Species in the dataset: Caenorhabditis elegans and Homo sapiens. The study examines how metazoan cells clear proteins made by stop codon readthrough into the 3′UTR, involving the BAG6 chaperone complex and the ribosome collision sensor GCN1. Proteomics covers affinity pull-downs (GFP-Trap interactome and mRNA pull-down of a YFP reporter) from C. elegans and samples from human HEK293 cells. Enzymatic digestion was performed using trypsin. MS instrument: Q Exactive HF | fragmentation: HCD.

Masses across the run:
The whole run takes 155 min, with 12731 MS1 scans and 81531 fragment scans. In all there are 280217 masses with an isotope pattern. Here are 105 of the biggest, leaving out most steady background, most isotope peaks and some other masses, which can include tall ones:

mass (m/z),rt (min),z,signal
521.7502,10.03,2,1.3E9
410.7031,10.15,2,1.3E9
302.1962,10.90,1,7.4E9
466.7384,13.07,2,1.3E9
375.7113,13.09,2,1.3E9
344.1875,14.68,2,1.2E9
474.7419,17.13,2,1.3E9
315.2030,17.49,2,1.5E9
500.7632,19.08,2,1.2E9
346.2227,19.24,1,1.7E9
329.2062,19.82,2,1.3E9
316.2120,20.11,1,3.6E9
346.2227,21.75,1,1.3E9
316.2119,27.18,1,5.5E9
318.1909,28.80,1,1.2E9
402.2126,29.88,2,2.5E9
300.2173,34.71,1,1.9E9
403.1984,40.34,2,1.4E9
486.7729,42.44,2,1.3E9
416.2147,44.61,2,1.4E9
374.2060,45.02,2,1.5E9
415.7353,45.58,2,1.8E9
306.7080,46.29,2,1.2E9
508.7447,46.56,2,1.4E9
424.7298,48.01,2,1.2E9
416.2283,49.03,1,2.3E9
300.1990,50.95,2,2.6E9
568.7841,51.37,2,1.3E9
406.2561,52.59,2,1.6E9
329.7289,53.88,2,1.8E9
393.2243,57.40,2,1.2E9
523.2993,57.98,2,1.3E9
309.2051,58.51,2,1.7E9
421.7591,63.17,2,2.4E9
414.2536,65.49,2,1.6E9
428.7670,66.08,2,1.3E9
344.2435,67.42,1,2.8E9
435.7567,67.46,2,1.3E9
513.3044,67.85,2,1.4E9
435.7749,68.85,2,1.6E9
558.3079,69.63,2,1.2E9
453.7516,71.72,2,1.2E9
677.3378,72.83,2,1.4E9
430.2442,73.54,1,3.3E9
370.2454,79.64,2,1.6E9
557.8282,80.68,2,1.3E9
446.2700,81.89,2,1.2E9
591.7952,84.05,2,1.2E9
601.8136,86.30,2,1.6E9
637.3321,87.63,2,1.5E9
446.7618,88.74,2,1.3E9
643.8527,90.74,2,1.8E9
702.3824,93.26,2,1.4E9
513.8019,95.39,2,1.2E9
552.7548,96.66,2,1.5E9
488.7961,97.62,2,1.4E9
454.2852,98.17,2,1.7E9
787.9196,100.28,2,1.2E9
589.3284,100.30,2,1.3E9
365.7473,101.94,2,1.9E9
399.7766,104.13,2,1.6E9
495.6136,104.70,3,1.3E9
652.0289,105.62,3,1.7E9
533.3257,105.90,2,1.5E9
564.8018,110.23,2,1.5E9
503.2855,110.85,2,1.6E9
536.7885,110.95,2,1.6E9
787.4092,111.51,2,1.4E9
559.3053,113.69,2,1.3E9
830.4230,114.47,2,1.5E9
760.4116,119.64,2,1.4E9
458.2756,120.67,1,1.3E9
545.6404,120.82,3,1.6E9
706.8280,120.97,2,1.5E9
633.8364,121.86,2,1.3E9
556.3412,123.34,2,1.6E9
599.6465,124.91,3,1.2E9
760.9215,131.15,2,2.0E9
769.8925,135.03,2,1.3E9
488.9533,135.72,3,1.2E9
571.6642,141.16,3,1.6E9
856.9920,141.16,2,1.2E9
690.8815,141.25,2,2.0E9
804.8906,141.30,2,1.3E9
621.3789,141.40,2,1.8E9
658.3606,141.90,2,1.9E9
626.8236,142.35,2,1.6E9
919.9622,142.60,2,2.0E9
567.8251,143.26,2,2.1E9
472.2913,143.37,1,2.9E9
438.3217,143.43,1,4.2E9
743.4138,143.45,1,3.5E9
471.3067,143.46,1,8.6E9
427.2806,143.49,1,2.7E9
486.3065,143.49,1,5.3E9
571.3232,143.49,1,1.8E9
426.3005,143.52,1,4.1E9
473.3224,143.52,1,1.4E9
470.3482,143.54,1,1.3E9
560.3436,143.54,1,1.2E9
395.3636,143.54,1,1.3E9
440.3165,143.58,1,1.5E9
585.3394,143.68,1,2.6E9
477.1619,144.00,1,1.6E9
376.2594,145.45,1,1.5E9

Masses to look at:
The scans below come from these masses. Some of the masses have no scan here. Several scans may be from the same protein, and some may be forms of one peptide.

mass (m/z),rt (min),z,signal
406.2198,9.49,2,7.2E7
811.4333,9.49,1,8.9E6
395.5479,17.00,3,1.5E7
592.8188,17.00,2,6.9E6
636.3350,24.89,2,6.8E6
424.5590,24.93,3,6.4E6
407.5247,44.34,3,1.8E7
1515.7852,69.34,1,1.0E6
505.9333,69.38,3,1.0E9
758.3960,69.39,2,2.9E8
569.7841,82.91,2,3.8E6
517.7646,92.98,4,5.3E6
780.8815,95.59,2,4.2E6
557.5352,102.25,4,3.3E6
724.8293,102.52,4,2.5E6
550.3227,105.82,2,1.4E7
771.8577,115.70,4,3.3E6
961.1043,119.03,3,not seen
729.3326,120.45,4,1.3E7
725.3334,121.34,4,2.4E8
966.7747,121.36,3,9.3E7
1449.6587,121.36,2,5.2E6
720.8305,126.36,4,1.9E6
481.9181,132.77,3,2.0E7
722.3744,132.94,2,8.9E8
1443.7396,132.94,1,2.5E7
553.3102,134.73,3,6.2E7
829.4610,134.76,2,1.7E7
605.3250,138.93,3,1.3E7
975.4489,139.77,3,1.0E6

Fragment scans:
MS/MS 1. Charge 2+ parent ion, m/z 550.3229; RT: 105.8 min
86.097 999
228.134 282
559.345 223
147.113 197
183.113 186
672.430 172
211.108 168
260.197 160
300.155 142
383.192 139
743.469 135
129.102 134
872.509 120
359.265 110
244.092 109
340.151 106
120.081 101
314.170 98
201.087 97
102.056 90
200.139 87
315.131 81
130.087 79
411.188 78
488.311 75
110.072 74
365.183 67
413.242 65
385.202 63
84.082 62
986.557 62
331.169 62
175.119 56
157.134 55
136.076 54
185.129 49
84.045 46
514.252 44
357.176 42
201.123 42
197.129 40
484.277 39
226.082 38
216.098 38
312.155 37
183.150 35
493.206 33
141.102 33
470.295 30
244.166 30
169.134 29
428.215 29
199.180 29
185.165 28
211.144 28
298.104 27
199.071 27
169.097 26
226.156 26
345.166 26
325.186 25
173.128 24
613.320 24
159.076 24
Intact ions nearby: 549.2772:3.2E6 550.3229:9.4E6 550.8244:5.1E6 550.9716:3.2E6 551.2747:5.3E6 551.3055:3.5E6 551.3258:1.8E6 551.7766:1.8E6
Peptide matches:
#1 LNEAIAEVLK, 0.99
Annotation:
84.045  imm(E-18)
84.082  imm(K-17)
86.097  imm(L/I)
102.056  imm(E)
129.102  y1-18
130.087  y1-17
147.113  y1
157.134  int. AI-28
185.129  int. AI
200.139  a2
201.087  int. EA
211.108  b2-17
216.098  int. NE-28
226.082  int. NE-18
228.134  b2
244.092  int. NE
260.197  y2
300.155  int. AEV
314.170  int. EAI
315.131  int. NEA
340.151  b3-17
357.176  b3
359.265  y3
411.188  b4-17
413.242  int. IAEV
428.215  b4
470.295  y4-18
488.311  y4
559.345  y5
672.430  y6
743.469  y7
872.509  y8
986.557  y9

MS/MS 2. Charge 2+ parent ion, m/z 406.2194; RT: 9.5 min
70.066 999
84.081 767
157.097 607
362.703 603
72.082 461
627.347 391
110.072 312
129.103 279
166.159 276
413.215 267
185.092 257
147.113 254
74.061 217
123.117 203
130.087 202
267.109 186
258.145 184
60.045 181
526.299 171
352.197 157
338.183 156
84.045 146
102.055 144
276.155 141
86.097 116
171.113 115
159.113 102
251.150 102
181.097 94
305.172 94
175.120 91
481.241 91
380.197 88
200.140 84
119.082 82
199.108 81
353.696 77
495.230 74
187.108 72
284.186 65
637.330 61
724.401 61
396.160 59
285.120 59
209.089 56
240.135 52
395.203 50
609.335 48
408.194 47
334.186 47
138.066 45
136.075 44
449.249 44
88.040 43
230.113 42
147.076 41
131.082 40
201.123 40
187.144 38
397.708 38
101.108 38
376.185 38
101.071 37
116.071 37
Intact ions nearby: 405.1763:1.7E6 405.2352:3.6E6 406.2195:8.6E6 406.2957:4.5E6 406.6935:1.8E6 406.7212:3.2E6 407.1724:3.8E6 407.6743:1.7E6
Peptide matches:
#1 SPTLHEK, 0.99
Annotation:
60.045  a1
70.066  imm(P)
74.061  imm(T)
84.045  imm(E-18)
84.081  imm(K-17)
86.097  imm(L/I)
101.108  imm(K)
102.055  imm(E)
110.072  imm(H)
129.103  y1-18
130.087  y1-17
147.113  y1
157.097  a2
171.113  int. PT-28
181.097  int. PT-18
185.092  b2
199.108  int. PT
251.150  int. LH
258.145  a3
267.109  int. HE
276.155  y2
305.172  y5-18(2+)
334.186  int. TLH-18
352.197  int. TLH
353.696  y6-18(2+)
362.703  y6(2+)
395.203  y3-18
397.708  parent-17(2+)
413.215  y3
449.249  int. PTLH
481.241  int. TLHE
526.299  y4
609.335  y5-18
627.347  y5
724.401  y6

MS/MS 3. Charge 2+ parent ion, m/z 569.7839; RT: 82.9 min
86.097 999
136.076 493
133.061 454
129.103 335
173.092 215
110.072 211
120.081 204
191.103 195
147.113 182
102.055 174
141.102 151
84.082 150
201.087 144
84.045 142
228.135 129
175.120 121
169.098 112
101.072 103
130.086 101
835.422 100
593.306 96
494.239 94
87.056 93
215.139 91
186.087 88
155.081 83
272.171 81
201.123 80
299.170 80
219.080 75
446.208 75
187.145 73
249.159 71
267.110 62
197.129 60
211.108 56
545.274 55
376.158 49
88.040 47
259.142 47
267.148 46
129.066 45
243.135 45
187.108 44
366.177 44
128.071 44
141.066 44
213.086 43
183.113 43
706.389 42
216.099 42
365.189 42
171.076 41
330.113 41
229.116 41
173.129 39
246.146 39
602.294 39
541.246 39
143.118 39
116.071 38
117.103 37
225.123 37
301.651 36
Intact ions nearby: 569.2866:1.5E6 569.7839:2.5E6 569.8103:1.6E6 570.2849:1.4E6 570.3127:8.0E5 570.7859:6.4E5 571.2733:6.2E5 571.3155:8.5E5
Peptide matches:
#1 VQAM(+15.99)VGQYLN, 0.99
Annotation:
84.045  imm(Q-17)
86.097  imm(L/I)
87.056  imm(N)
101.072  imm(Q)
133.061  y1
136.076  imm(Y)
211.108  b2-17
228.135  b2
229.116  y2-17
246.146  y2
299.170  b3
446.208  b4
545.274  b5
602.294  b6

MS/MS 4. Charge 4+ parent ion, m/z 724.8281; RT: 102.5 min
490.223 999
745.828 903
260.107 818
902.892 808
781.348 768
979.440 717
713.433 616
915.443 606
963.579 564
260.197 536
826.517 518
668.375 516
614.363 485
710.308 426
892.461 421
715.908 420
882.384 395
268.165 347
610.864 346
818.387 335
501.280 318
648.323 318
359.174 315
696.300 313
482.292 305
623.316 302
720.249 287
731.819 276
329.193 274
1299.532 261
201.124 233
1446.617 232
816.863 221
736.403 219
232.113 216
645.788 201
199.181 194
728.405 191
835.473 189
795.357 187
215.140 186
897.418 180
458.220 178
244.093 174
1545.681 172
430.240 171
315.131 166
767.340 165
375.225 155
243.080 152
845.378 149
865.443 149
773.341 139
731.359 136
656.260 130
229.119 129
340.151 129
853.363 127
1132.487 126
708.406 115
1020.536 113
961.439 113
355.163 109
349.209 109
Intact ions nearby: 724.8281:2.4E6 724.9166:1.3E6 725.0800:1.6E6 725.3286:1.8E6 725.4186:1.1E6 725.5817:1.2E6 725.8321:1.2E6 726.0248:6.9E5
Peptide matches:
#1 VC(+57.02)VFGD(-18.01)QHHLDEAAAGDIPSM(+15.99)SADDLK, 0.40
#2 VC(+57.02)VFGDQHHLD(-18.01)EAAAGDIPSM(+15.99)SADDLK, 0.40
Annotation, assuming the first:
201.124  int. LD-28
229.119  int. LD
232.113  a2
244.093  int. AGD
260.107  b2
260.197  y2
315.131  int. AAGD
359.174  b3
375.225  y3
490.223  y9(2+)
645.788  b11(2+)
648.323  y6
710.308  b12(2+)
731.359  y7-64
745.828  b13(2+)
781.348  b14(2+)
795.357  y7
816.863  b15(2+)
818.387  y8-64
845.378  b16(2+)
882.384  y8
902.892  b17(2+)
915.443  y9-64
961.439  y9-18
979.440  y9

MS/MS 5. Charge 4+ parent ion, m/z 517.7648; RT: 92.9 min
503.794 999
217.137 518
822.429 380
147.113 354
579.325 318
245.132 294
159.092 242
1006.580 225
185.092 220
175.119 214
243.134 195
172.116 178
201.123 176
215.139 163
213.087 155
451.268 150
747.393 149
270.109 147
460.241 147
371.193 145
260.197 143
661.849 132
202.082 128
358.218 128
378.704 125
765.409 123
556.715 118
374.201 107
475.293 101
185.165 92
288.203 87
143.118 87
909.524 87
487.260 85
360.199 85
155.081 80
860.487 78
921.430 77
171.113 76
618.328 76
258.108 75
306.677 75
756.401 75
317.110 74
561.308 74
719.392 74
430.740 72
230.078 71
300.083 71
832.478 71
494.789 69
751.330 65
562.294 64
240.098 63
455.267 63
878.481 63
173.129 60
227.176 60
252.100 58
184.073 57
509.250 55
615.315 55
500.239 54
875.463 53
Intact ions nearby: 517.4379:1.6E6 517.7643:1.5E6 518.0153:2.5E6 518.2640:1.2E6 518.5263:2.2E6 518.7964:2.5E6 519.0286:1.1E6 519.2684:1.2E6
Peptide matches:
#1 MILEQMSNDPGAVREHLK, 0.99
Annotation:
147.113  y1
217.137  a2
245.132  b2
260.197  y2
317.110  int. SND
358.218  b3
371.193  int. LEQ
455.267  y8(2+)
487.260  b4
494.789  y9-18(2+)
503.794  y9(2+)
561.308  y10(2+)
615.315  b5
618.328  y11(2+)
661.849  y12(2+)
909.524  y8
1006.580  y9
Likely interfering peptide: DPGWQYLR, charge 2, m/z 517.76; its peaks: y1 175.119, b2 213.087, b3 270.109, y2 288.203, y3 451.268, y4 579.325, y5 765.409, y6 822.429

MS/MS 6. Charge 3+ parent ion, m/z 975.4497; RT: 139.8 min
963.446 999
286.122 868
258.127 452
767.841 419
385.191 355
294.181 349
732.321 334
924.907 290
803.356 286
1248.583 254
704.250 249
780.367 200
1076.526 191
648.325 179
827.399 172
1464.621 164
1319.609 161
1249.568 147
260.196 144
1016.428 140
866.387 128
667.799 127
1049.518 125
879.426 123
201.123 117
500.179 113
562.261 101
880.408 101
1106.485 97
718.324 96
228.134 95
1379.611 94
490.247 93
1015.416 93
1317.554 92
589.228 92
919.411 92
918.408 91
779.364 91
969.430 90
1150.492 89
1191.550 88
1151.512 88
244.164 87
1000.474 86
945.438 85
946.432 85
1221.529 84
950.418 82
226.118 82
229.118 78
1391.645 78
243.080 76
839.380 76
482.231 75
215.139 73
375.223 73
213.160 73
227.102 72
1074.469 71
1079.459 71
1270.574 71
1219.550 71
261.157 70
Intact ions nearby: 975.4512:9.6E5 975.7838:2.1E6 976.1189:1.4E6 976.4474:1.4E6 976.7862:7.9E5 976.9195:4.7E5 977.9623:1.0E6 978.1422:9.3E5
Peptide matches:
#1 (+26.02)-VC(+57.02)VFGDQHHLDEAAAGDIPSMSADDLK, 0.90
Annotation:
201.123  int. LD-28
229.118  int. LD
258.127  a2
260.196  y2
286.122  b2
375.223  y3
385.191  b3
482.231  y9(2+)
490.247  y4
589.228  int. PSMSAD
648.325  y6
667.799  b11(2+)
732.321  b12(2+)
767.841  b13(2+)
779.364  y7
803.356  b14(2+)
866.387  y8
880.408  y25(3+)
924.907  b17(2+)
945.438  y9-18
946.432  y9-17
963.446  y9
969.430  b8
1076.526  y10
1106.485  b9
1191.550  y11
1219.550  b10
1248.583  y12
1270.574  y24(2+)
1317.554  b11-17
1319.609  y13

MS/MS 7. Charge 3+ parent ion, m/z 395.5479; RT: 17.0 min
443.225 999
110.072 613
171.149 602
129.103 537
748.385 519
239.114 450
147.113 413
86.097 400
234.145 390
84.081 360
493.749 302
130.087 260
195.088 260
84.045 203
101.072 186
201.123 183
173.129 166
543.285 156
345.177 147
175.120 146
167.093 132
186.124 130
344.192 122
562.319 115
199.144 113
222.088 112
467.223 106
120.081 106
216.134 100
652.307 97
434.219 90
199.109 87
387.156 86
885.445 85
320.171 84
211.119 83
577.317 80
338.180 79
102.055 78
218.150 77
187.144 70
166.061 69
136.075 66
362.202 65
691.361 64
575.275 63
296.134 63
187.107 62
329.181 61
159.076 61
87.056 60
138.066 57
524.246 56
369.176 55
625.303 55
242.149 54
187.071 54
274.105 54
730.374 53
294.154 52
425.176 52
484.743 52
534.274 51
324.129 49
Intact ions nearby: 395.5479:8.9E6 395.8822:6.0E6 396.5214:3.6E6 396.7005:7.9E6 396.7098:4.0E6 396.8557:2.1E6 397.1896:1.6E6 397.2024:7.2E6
Peptide matches:
#1 VVTHGESLQSK, 0.99
Annotation:
84.045  imm(E-18)
84.081  imm(K-17)
86.097  imm(L/I)
101.072  imm(Q)
102.055  imm(E)
110.072  imm(H)
129.103  y1-18
130.087  y1-17
147.113  y1
159.076  int. GE-28
167.093  int. HG-28
171.149  a2
173.129  int. VT-28
187.071  int. GE
195.088  int. HG
199.144  b2
201.123  int. VT
211.119  int. TH-28
216.134  y2-18
234.145  y2
239.114  int. TH
242.149  int. LQ
274.105  int. GES
296.134  int. THG
320.171  int. VTH-18
324.129  int. HGE
329.181  int. SLQ
338.180  int. VTH
344.192  y3-18
345.177  y3-17
362.202  y3
425.176  int. THGE
434.219  y8-18(2+)
443.225  y8(2+)
484.743  y9-18(2+)
493.749  y9(2+)
534.274  y10-18(2+)
543.285  y10(2+)
562.319  y5
691.361  y6
730.374  y7-18
748.385  y7
885.445  y8

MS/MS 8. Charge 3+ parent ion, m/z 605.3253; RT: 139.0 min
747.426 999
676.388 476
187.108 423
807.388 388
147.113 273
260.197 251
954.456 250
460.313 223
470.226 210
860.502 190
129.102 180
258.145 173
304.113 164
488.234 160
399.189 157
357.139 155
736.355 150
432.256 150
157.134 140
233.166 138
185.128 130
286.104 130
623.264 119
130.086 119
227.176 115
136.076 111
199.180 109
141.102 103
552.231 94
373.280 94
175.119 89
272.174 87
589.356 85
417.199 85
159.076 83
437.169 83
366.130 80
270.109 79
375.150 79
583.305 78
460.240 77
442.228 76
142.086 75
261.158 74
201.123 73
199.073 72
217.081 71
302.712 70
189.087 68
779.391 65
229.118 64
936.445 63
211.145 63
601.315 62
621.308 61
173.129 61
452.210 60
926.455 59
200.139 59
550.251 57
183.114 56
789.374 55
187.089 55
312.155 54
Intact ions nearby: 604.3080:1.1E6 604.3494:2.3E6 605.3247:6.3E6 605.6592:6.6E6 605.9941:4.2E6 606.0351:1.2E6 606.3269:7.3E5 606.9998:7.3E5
Peptide matches:
#1 LAK(+58.01)SYDAFIASESLIK, 0.70
Annotation:
129.102  y1-18
130.086  y1-17
136.076  imm(Y)
147.113  y1
157.134  a2
159.076  int. AS
173.129  int. SL-28
183.114  int. SL-18
185.128  b2
189.087  int. SE-28
199.073  int. SE-18
199.180  int. LI-28
201.123  int. SL
217.081  int. SE
227.176  int. LI
233.166  int. FI-28
258.145  int. AK(+58.01)
260.197  y2
261.158  int. FI
286.104  int. SES-18
304.113  int. SES
366.130  int. SYD
373.280  y3
375.150  int. ASES
417.199  int. SESL
437.169  int. SYDA
460.313  y4
552.231  int. K(+58.01)SYD
589.356  y5
676.388  y6
736.355  b6
747.426  y7
779.391  a7
789.374  b7-18
807.388  b7
860.502  y8
936.445  b8-18
954.456  b8

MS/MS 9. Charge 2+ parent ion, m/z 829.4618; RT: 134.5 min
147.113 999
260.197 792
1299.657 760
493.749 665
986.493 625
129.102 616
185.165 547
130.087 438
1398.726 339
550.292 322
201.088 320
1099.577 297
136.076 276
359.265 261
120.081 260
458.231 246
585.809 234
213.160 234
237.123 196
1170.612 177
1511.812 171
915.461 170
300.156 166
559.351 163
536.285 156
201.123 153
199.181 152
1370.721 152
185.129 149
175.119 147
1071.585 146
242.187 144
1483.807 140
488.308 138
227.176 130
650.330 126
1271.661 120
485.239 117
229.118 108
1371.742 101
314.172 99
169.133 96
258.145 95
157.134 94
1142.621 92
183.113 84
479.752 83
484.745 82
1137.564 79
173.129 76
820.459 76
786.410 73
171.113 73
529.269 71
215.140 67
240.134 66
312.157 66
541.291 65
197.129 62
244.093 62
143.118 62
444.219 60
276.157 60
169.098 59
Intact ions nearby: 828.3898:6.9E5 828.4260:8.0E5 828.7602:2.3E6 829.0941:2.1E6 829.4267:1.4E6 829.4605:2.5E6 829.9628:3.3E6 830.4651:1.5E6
Against scan 1, this peptide measures about 558.28 Da heavier. The peaks in common include that scan's y1, y2, y3, y4 and y5. Moved by the same mass: that scan's b2 to 786.410 (b7 here), b3 to 915.461 (b8 here), b4 to 986.493 (b9 here).
Peptide matches:
#1 VSRESLNEAIAEVLK, 0.99
Annotation:
129.102  y1-18
130.087  y1-17
147.113  y1
157.134  int. AI-28
169.098  b2-18
173.129  int. SL-28
183.113  int. SL-18
185.129  int. AI
185.165  int. VL-28
201.088  int. EA
201.123  int. SL
213.160  int. VL
229.118  int. EV
242.187  y2-18
244.093  int. NE
260.197  y2
300.156  int. AEV
314.172  int. EAI
359.265  y3
458.231  b8(2+)
484.745  b9-18(2+)
485.239  b9-17(2+)
488.308  y4
493.749  b9(2+)
541.291  b10-18(2+)
550.292  b10(2+)
559.351  y5
585.809  b11(2+)
650.330  b12(2+)
786.410  b7
820.459  parent-18(2+)
915.461  b8
986.493  b9
1071.585  a10
1099.577  b10
1142.621  a11
1170.612  b11
1271.661  a12
1299.657  b12
1370.721  a13
1398.726  b13
1483.807  a14
1511.812  b14

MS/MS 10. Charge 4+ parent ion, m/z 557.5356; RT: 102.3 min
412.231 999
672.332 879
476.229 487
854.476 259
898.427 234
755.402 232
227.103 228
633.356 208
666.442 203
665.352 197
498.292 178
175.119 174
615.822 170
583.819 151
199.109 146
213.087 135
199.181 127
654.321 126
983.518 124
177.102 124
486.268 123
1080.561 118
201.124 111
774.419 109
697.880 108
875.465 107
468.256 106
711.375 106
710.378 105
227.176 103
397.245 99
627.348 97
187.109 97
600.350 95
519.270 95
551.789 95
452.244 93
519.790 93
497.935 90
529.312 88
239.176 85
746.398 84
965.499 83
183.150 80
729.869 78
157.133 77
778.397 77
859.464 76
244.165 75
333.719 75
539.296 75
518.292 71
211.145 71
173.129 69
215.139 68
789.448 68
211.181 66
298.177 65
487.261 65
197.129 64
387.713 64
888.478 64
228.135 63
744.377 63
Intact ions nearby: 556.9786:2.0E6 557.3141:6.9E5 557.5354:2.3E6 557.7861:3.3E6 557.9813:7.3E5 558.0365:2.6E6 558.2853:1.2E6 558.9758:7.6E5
Peptide matches:
#1 ERSLADPEVQEILRDPGM(+15.99)R, 0.99
Annotation:
175.119  y1
412.231  y4-64
468.256  b4-18
476.229  y4
486.268  b4
487.261  y8(2+)
519.270  y13(3+)
519.790  y9-64(2+)
539.296  b5-18
551.789  y9(2+)
583.819  y10-64(2+)
615.822  y10(2+)
633.356  y11-64(2+)
654.321  b6-18
665.352  y11(2+)
672.332  b6
729.869  y12(2+)
746.398  y13-64(2+)
778.397  y13(2+)
898.427  b8

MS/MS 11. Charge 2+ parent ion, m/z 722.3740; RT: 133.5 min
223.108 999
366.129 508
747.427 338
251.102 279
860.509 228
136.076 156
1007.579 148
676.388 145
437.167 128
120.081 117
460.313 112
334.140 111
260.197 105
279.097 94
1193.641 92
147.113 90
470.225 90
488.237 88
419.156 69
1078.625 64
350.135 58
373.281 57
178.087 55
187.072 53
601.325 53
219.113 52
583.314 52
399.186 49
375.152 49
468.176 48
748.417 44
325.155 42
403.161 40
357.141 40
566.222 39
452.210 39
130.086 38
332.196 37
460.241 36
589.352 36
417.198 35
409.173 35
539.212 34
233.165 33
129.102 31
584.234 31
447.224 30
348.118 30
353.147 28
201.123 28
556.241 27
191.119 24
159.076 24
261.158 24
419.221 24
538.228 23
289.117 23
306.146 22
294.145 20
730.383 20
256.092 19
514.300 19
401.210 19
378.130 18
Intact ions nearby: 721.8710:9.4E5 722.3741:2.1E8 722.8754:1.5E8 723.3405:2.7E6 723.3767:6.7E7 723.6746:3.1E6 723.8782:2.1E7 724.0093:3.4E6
Peptide matches:
#1 SYDAFIASESLIK, 0.99
Annotation:
120.081  imm(F)
129.102  y1-18
130.086  y1-17
136.076  imm(Y)
147.113  y1
159.076  int. AS
187.072  int. DA
191.119  int. AF-28
201.123  int. SL
219.113  int. AF
223.108  a2
233.165  int. FI-28
251.102  b2
260.197  y2
261.158  int. FI
279.097  int. YD
332.196  int. AFI
334.140  int. DAF
348.118  b3-18
350.135  int. YDA
366.129  b3
373.281  y3
375.152  int. ASES
409.173  a4
417.198  int. SESL
419.156  b4-18
437.167  b4
447.224  int. DAFI
460.313  y4
556.241  a5
566.222  b5-18
584.234  b5
589.352  y5
676.388  y6
747.427  y7
860.509  y8
1007.579  y9
1193.641  y11

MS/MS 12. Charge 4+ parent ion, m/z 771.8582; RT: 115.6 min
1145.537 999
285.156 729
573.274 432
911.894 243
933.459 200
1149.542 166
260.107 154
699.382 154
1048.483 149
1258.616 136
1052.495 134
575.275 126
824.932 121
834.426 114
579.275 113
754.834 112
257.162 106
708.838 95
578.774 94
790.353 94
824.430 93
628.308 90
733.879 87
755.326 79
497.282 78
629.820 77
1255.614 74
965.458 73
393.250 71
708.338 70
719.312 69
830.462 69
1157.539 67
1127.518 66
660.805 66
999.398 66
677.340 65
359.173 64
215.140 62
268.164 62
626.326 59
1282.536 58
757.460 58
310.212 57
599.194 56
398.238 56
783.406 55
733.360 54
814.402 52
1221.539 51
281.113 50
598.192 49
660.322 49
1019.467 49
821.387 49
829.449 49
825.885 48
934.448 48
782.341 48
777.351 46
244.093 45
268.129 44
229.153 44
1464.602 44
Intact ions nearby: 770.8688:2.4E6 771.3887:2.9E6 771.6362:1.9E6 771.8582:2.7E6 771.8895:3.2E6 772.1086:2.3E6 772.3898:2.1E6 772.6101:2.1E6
Peptide matches:
#1 VC(+57.02)VFGDQHHLDEAAAGDIPSMSADDLK(+58.01)K, 0.35
Annotation:
215.140  y3-17(2+)
244.093  int. AGD
260.107  b2
359.173  b3
575.275  y10(2+)
708.838  y13-18(2+)
719.312  b12(2+)
754.834  b13(2+)
790.353  b14(2+)
825.885  b15(2+)
834.426  y7
911.894  b17(2+)
965.458  y8
1052.495  y9
1149.542  y10

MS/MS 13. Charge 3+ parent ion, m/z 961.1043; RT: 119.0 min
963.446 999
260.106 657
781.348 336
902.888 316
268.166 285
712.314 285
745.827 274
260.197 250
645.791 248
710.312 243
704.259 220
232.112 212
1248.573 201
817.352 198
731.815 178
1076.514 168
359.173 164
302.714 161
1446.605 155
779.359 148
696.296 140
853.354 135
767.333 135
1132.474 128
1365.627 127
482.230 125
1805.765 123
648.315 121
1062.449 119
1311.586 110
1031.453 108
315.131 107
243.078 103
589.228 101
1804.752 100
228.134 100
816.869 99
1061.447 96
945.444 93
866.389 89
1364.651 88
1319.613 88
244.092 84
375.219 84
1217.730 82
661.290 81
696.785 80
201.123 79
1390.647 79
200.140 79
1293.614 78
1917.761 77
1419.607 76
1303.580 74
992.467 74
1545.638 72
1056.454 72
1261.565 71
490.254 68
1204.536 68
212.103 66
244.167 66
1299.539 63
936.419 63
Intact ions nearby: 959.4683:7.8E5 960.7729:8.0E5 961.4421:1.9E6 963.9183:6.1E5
Peptide matches:
#1 VC(+57.02)VFGDQ(-17.03)HHLDEAAAGDIPSMSADDLK, 0.30
Annotation:
232.112  a2
244.092  int. AGD
260.106  b2
260.197  y2
315.131  int. AAGD
359.173  b3
375.219  y3
482.230  y9(2+)
490.254  y4
589.228  int. PSMSAD
648.315  y6
779.359  y7
817.352  b15(2+)
866.389  y8
945.444  y9-18
963.446  y9
1076.514  y10
1248.573  y12
1311.586  y25(2+)
1319.613  y13
1390.647  y14
1545.638  b14-17
1805.765  b17

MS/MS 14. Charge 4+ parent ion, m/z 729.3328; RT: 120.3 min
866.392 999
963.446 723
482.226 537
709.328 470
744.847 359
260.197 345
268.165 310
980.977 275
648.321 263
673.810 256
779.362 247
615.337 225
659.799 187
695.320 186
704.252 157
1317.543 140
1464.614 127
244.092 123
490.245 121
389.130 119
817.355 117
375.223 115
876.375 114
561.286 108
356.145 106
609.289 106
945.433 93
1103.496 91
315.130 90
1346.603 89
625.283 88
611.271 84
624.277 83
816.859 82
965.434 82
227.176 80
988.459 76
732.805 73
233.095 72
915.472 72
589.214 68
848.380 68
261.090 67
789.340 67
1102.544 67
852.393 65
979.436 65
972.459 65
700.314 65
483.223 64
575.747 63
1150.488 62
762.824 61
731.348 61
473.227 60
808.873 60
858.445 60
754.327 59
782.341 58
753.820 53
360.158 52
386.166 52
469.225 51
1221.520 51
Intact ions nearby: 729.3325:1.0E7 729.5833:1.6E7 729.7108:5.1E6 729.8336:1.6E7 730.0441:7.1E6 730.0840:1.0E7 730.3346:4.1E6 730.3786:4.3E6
Peptide matches:
#1 VC(+57.02)VFGDQHH(+15.99)LDEAAAGDIPSMSADDLK, 0.20
#2 VC(+57.02)VFGDQH(+15.99)HLDEAAAGDIPSMSADDLK, 0.20
Annotation, assuming the first:
244.092  int. DQ
260.197  y2
315.130  int. AAGD
375.223  y3
389.130  int. SADD
473.227  y4-17
482.226  y9(2+)
561.286  y5
648.321  y6
731.348  y15(2+)
753.820  b13-18(2+)
754.327  b13-18(2+) iso1
762.824  b13(2+)
779.362  y7
789.340  b14-18(2+)
848.380  y8-18
866.392  y8
945.433  y9-18
963.446  y9

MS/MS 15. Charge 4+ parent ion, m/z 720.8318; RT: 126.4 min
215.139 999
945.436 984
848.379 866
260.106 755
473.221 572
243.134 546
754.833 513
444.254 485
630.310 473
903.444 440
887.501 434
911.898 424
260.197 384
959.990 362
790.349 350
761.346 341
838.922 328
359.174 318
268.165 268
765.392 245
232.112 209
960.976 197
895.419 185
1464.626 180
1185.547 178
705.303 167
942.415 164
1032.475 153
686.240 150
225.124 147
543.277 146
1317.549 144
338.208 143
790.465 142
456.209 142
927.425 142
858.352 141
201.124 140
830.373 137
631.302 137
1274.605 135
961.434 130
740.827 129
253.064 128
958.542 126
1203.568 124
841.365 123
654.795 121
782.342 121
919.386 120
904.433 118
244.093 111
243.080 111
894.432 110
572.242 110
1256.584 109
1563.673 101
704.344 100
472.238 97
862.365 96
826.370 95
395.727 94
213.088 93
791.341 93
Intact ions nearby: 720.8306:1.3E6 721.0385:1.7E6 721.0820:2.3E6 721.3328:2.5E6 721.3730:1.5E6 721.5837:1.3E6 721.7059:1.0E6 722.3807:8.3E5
Peptide matches:
#1 VC(+57.02)VFGDQHHLDEAAAGDIPSMSAD(-18.01)DLK, 0.45
#2 VC(+57.02)VFGDQHHLDEAAAGDIPSMSADD(-18.01)LK, 0.45
Annotation, assuming the first:
232.112  a2
244.093  int. DQ
260.106  b2
260.197  y2
359.174  b3
472.238  y4
473.221  y9(2+)
543.277  y5
630.310  y6
654.795  b11(2+)
754.833  b13(2+)
761.346  y7
790.349  b14(2+)
830.373  y8-18
848.379  y8
911.898  b17(2+)
927.425  y9-18
945.436  y9

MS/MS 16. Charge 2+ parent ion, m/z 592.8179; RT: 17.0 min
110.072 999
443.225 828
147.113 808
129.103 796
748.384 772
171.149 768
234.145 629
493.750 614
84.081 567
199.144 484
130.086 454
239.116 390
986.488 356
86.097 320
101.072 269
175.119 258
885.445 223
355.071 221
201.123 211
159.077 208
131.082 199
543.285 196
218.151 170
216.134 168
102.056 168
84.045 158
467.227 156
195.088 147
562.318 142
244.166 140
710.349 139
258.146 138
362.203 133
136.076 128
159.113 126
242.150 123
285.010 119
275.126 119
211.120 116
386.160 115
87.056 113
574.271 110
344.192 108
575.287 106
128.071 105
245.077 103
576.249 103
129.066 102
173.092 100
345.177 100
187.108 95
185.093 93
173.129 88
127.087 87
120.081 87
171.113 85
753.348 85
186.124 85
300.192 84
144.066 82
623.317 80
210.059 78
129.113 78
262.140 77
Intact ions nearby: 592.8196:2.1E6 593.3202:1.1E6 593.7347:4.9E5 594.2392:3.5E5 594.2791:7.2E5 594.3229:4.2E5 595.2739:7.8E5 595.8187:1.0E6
Same neutral mass as scan 7, in a different charge state and at about the same time. The peaks in common include scan 7's y2, y3, y5, y7, y8, y8(2+), y9(2+) and y10(2+).
Peptide matches:
#1 VVTHGESLQSK, 0.99
Annotation:
84.045  imm(E-18)
84.081  imm(K-17)
86.097  imm(L/I)
101.072  imm(Q)
102.056  imm(E)
110.072  imm(H)
129.103  y1-18
130.086  y1-17
147.113  y1
171.149  a2
173.129  int. VT-28
195.088  int. HG
199.144  b2
201.123  int. VT
211.120  int. TH-28
216.134  y2-18
234.145  y2
239.116  int. TH
242.150  int. LQ
300.192  b3
344.192  y3-18
345.177  y3-17
362.203  y3
443.225  y8(2+)
493.750  y9(2+)
543.285  y10(2+)
562.318  y5
623.317  b6
710.349  b7
748.384  y7
885.445  y8
986.488  y9

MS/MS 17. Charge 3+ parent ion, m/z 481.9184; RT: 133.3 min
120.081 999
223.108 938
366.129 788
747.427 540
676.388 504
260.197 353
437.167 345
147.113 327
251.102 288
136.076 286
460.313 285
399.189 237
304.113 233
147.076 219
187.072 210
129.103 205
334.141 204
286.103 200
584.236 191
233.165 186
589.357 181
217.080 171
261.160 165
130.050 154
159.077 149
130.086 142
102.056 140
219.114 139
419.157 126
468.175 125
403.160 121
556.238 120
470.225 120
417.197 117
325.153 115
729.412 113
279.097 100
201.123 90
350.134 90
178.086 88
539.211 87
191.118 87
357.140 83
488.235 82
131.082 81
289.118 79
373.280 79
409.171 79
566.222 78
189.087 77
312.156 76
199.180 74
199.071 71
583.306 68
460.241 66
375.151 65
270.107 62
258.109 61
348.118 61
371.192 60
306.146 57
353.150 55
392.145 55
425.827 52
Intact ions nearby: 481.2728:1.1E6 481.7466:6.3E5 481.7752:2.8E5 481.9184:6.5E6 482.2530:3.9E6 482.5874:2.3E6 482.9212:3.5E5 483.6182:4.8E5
Same neutral mass as scan 11, at another charge and at about the same time. The peaks in common include scan 11's b5, y1, y2, y3, y4, y5, y6 and y7.
Peptide matches:
#1 SYDAFIASESLIK, 0.99
Annotation:
102.056  imm(E)
120.081  imm(F)
129.103  y1-18
130.086  y1-17
131.082  int. AS-28
136.076  imm(Y)
147.113  y1
159.077  int. AS
187.072  int. DA
189.087  int. SE-28
191.118  int. AF-28
199.071  int. SE-18
201.123  int. SL
217.080  int. SE
219.114  int. AF
223.108  a2
233.165  int. FI-28
251.102  b2
260.197  y2
261.160  int. FI
279.097  int. YD
286.103  int. SES-18
304.113  int. SES
334.141  int. DAF
348.118  b3-18
350.134  int. YDA
366.129  b3
373.280  y3
375.151  int. ASES
409.171  a4
417.197  int. SESL
419.157  b4-18
437.167  b4
460.313  y4
556.238  a5
566.222  b5-18
584.236  b5
589.357  y5
676.388  y6
729.412  y7-18
747.427  y7

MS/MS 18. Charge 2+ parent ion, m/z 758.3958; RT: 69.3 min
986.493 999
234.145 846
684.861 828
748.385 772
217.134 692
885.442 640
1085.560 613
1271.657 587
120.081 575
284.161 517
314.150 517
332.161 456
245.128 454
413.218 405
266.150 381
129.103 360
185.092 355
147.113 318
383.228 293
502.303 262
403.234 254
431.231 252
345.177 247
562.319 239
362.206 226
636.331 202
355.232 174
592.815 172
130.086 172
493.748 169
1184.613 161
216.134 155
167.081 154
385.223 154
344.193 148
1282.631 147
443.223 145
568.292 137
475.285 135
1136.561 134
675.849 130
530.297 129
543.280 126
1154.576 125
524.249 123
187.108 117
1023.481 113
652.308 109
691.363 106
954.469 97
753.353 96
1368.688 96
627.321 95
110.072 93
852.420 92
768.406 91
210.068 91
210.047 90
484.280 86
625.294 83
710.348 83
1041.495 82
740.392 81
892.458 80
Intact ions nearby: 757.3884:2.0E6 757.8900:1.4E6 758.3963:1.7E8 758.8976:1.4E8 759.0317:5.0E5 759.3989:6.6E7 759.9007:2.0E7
Against scan 7, this peptide measures about 331.16 Da heavier. Shared peaks include that scan's y3, y5, y6, y7, y8, y8(2+), y9(2+) and y10(2+). Moved by the same mass: scan 7's b2 to 530.297 (b5 here).
Peptide matches:
#1 FPSVVTHGESLQSK, 0.99
Annotation:
110.072  imm(H)
120.081  imm(F)
129.103  y1-18
130.086  y1-17
147.113  y1
167.081  int. PS-18
185.092  int. PS
187.108  int. SV
216.134  y2-18
217.134  a2
234.145  y2
245.128  b2
266.150  int. PSV-18
284.161  int. PSV
314.150  b3-18
332.161  b3
344.193  y3-18
345.177  y3-17
362.206  y3
383.228  int. PSVV
403.234  a4
413.218  b8(2+)
431.231  b4
443.223  y8(2+)
475.285  y4
484.280  int. PSVVT
493.748  y9(2+)
502.303  a5
530.297  b5
543.280  y10(2+)
562.319  y5
592.815  y11(2+)
627.321  y12-18(2+)
636.331  y12(2+)
675.849  y13-18(2+)
684.861  y13(2+)
691.363  y6
748.385  y7
768.406  b7
885.442  y8
954.469  b9
986.493  y9
1023.481  b10-18
1041.495  b10
1085.560  y10
1136.561  b11-18
1154.576  b11
1184.613  y11
1271.657  y12
1282.631  b12
1368.688  y13

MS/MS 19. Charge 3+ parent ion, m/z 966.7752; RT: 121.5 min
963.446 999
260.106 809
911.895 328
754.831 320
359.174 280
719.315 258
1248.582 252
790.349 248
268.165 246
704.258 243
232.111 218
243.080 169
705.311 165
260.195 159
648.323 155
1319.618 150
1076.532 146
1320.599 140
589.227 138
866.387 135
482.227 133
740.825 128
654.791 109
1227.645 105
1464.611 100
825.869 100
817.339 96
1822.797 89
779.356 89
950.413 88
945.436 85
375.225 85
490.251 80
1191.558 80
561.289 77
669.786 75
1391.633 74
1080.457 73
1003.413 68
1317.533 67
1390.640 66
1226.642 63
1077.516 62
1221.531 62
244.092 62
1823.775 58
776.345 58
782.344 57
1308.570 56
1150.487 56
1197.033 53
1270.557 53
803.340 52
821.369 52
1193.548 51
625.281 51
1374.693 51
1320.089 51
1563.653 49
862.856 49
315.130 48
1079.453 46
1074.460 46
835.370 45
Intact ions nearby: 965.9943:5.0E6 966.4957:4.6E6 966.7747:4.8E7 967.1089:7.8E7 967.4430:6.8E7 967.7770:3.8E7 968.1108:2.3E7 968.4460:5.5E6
Against scan 6, the neutral mass is about 26.02 Da lighter. Recurring here: that scan's y8, y9, y9(2+), y10, y11, y12, y13 and y24(2+). Moved by the same mass, divided by the ion's charge: scan 6's b2 to 260.106, b3 to 359.174, b9 to 1080.457, b10 to 1193.548, b11(2+) to 654.791.
Peptide matches:
#1 VC(+57.02)VFGDQHHLDEAAAGDIPSMSADDLK, 0.99
Annotation:
232.111  a2
244.092  int. DQ
260.106  b2
260.195  y2
315.130  int. AAGD
359.174  b3
375.225  y3
482.227  y9(2+)
490.251  y4
561.289  y5
589.227  int. PSMSAD
648.323  y6
654.791  b11(2+)
719.315  b12(2+)
754.831  b13(2+)
779.356  y7
790.349  b14(2+)
825.869  b15(2+)
866.387  y8
911.895  b17(2+)
945.436  y9-18
963.446  y9
1076.532  y10
1080.457  b9
1191.558  y11
1193.548  b10
1197.033  y23(2+)
1248.582  y12
1270.557  y24(2+)
1308.570  b11
1319.618  y13
1320.089  y25(2+)
1320.599  y25(2+) iso1
1390.640  y14
1391.633  y14 iso1
1822.797  b17

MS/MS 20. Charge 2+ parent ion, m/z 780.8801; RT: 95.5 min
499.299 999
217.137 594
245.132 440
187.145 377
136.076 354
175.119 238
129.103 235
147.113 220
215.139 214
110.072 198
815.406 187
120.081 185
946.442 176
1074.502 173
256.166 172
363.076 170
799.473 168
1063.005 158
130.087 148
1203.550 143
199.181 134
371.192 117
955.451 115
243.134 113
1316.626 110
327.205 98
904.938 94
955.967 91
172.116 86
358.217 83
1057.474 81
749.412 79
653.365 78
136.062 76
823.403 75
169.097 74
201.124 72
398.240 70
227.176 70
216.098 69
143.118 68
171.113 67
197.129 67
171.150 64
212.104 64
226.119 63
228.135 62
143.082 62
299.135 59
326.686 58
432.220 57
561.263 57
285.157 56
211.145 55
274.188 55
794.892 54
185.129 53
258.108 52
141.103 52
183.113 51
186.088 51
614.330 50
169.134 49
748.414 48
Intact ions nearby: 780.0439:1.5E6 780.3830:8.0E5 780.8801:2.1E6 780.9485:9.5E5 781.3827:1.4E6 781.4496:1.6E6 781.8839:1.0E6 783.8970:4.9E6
Against scan 5, the neutral mass is about 507.28 Da lighter. The peaks in common include scan 5's b2 and b3. Shifted by that mass: that scan's y9 to 499.299 (y5 here).
Peptide matches:
#1 MILEQMSNDPGAVR, 0.99
Annotation:
175.119  y1
217.137  a2
226.119  int. PGA
228.135  int. GAV
245.132  b2
274.188  y2
358.217  b3
371.192  int. LEQ
499.299  y5
614.330  y6
815.406  y8
946.442  y9
1057.474  y10-17
1074.502  y10
1203.550  y11
1316.626  y12

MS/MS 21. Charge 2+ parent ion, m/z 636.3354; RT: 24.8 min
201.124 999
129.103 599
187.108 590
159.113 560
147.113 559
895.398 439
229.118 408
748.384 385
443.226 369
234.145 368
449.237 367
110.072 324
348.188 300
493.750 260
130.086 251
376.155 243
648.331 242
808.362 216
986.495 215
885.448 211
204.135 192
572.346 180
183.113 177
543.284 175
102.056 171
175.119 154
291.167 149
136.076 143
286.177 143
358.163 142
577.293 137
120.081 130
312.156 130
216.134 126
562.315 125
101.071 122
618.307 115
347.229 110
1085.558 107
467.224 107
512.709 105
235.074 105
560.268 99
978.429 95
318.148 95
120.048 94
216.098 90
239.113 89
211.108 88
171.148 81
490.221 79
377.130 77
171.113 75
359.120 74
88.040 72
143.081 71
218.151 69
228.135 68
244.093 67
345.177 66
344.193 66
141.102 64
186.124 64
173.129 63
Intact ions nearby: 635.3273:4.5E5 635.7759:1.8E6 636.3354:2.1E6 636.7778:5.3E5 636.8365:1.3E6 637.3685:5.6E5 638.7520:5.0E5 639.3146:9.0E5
Relative to scan 7, this peptide measures about 87.03 Da heavier. Recurring here: scan 7's y1, y2, y5, y7, y8, y8(2+), y9(2+) and y10(2+). Shifted by that mass: that scan's b2 to 286.177 (b3 here).
Peptide matches:
#1 SVVTHGESLQSK, 0.99
Annotation:
101.071  imm(Q)
102.056  imm(E)
110.072  imm(H)
129.103  y1-18
130.086  y1-17
147.113  y1
159.113  a2
187.108  b2
216.134  y2-18
234.145  y2
286.177  b3
344.193  y3-18
345.177  y3-17
443.226  y8(2+)
493.750  y9(2+)
543.284  y10(2+)
562.315  y5
748.384  y7
885.448  y8
986.495  y9
1085.558  y10

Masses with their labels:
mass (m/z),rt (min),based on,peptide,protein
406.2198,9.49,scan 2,SPTLHEK,far-1
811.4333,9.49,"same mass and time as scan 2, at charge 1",SPTLHEK,far-1
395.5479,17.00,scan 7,VVTHGESLQSK,rpl-10a
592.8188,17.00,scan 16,VVTHGESLQSK,rpl-10a
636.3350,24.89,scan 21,SVVTHGESLQSK,rpl-10a
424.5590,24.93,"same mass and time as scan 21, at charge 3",SVVTHGESLQSK,rpl-10a
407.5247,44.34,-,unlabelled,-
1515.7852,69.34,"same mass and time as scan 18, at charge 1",FPSVVTHGESLQSK,rpl-10a
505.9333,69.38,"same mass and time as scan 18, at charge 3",FPSVVTHGESLQSK,rpl-10a
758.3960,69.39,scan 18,FPSVVTHGESLQSK,rpl-10a
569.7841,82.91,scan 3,VQAM(+15.99)VGQYLN,far-1
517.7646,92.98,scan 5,MILEQMSNDPGAVREHLK,sti-1
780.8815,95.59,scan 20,MILEQMSNDPGAVR,sti-1
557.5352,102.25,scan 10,ERSLADPEVQEILRDPGM(+15.99)R,sti-1
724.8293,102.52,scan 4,VC(+57.02)VFGD(-18.01)QHHLDEAAAGDIPSM(+15.99)SADDLK (site uncertain),rpl-10a
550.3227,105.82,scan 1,LNEAIAEVLK,rpl-10a
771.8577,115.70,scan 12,VC(+57.02)VFGDQHHLDEAAAGDIPSMSADDLK(+58.01)K (only a guess),"rpl-10a, if the peptide is right"
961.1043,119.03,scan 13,VC(+57.02)VFGDQ(-17.03)HHLDEAAAGDIPSMSADDLK (only a guess),"rpl-10a, if the peptide is right"
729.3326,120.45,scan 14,VC(+57.02)VFGDQHH(+15.99)LDEAAAGDIPSMSADDLK (only a guess),"rpl-10a, if the peptide is right"
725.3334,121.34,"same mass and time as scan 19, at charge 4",VC(+57.02)VFGDQHHLDEAAAGDIPSMSADDLK,rpl-10a
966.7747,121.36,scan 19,VC(+57.02)VFGDQHHLDEAAAGDIPSMSADDLK,rpl-10a
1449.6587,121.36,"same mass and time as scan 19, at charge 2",VC(+57.02)VFGDQHHLDEAAAGDIPSMSADDLK,rpl-10a
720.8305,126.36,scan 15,VC(+57.02)VFGDQHHLDEAAAGDIPSMSAD(-18.01)DLK (site uncertain),rpl-10a
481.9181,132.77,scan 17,SYDAFIASESLIK,rpl-10a
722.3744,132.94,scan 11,SYDAFIASESLIK,rpl-10a
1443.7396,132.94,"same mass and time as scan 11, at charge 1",SYDAFIASESLIK,rpl-10a
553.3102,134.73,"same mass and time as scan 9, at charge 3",VSRESLNEAIAEVLK,rpl-10a
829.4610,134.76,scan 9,VSRESLNEAIAEVLK,rpl-10a
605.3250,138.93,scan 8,LAK(+58.01)SYDAFIASESLIK (uncertain),"rpl-10a, if the peptide is right"
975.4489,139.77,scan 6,(+26.02)-VC(+57.02)VFGDQHHLDEAAAGDIPSMSADDLK,rpl-10a

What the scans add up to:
- Scans 1, 4, 6, 7, 9, 11, 15, 16, 17, 18, 19 and 21: 7 peptides of Large ribosomal subunit protein uL1 (rpl-10a, Q9N4I4). These scans cover residues 4-18, 64-90, 105-117 and 133-146 of its 216 residues. Scans 8, 12, 13 and 14 may belong here too.
- Scans 2 and 3: 2 peptides of Fatty-acid and retinol-binding protein 1 (far-1, P34382). These scans cover residues 81-87 and 173-182 of its 182 residues.
- Scans 5, 10 and 20: 3 peptides of Stress-induced-phosphoprotein 1 (sti-1, O16259). These scans cover residues 264-300 of its 320 residues.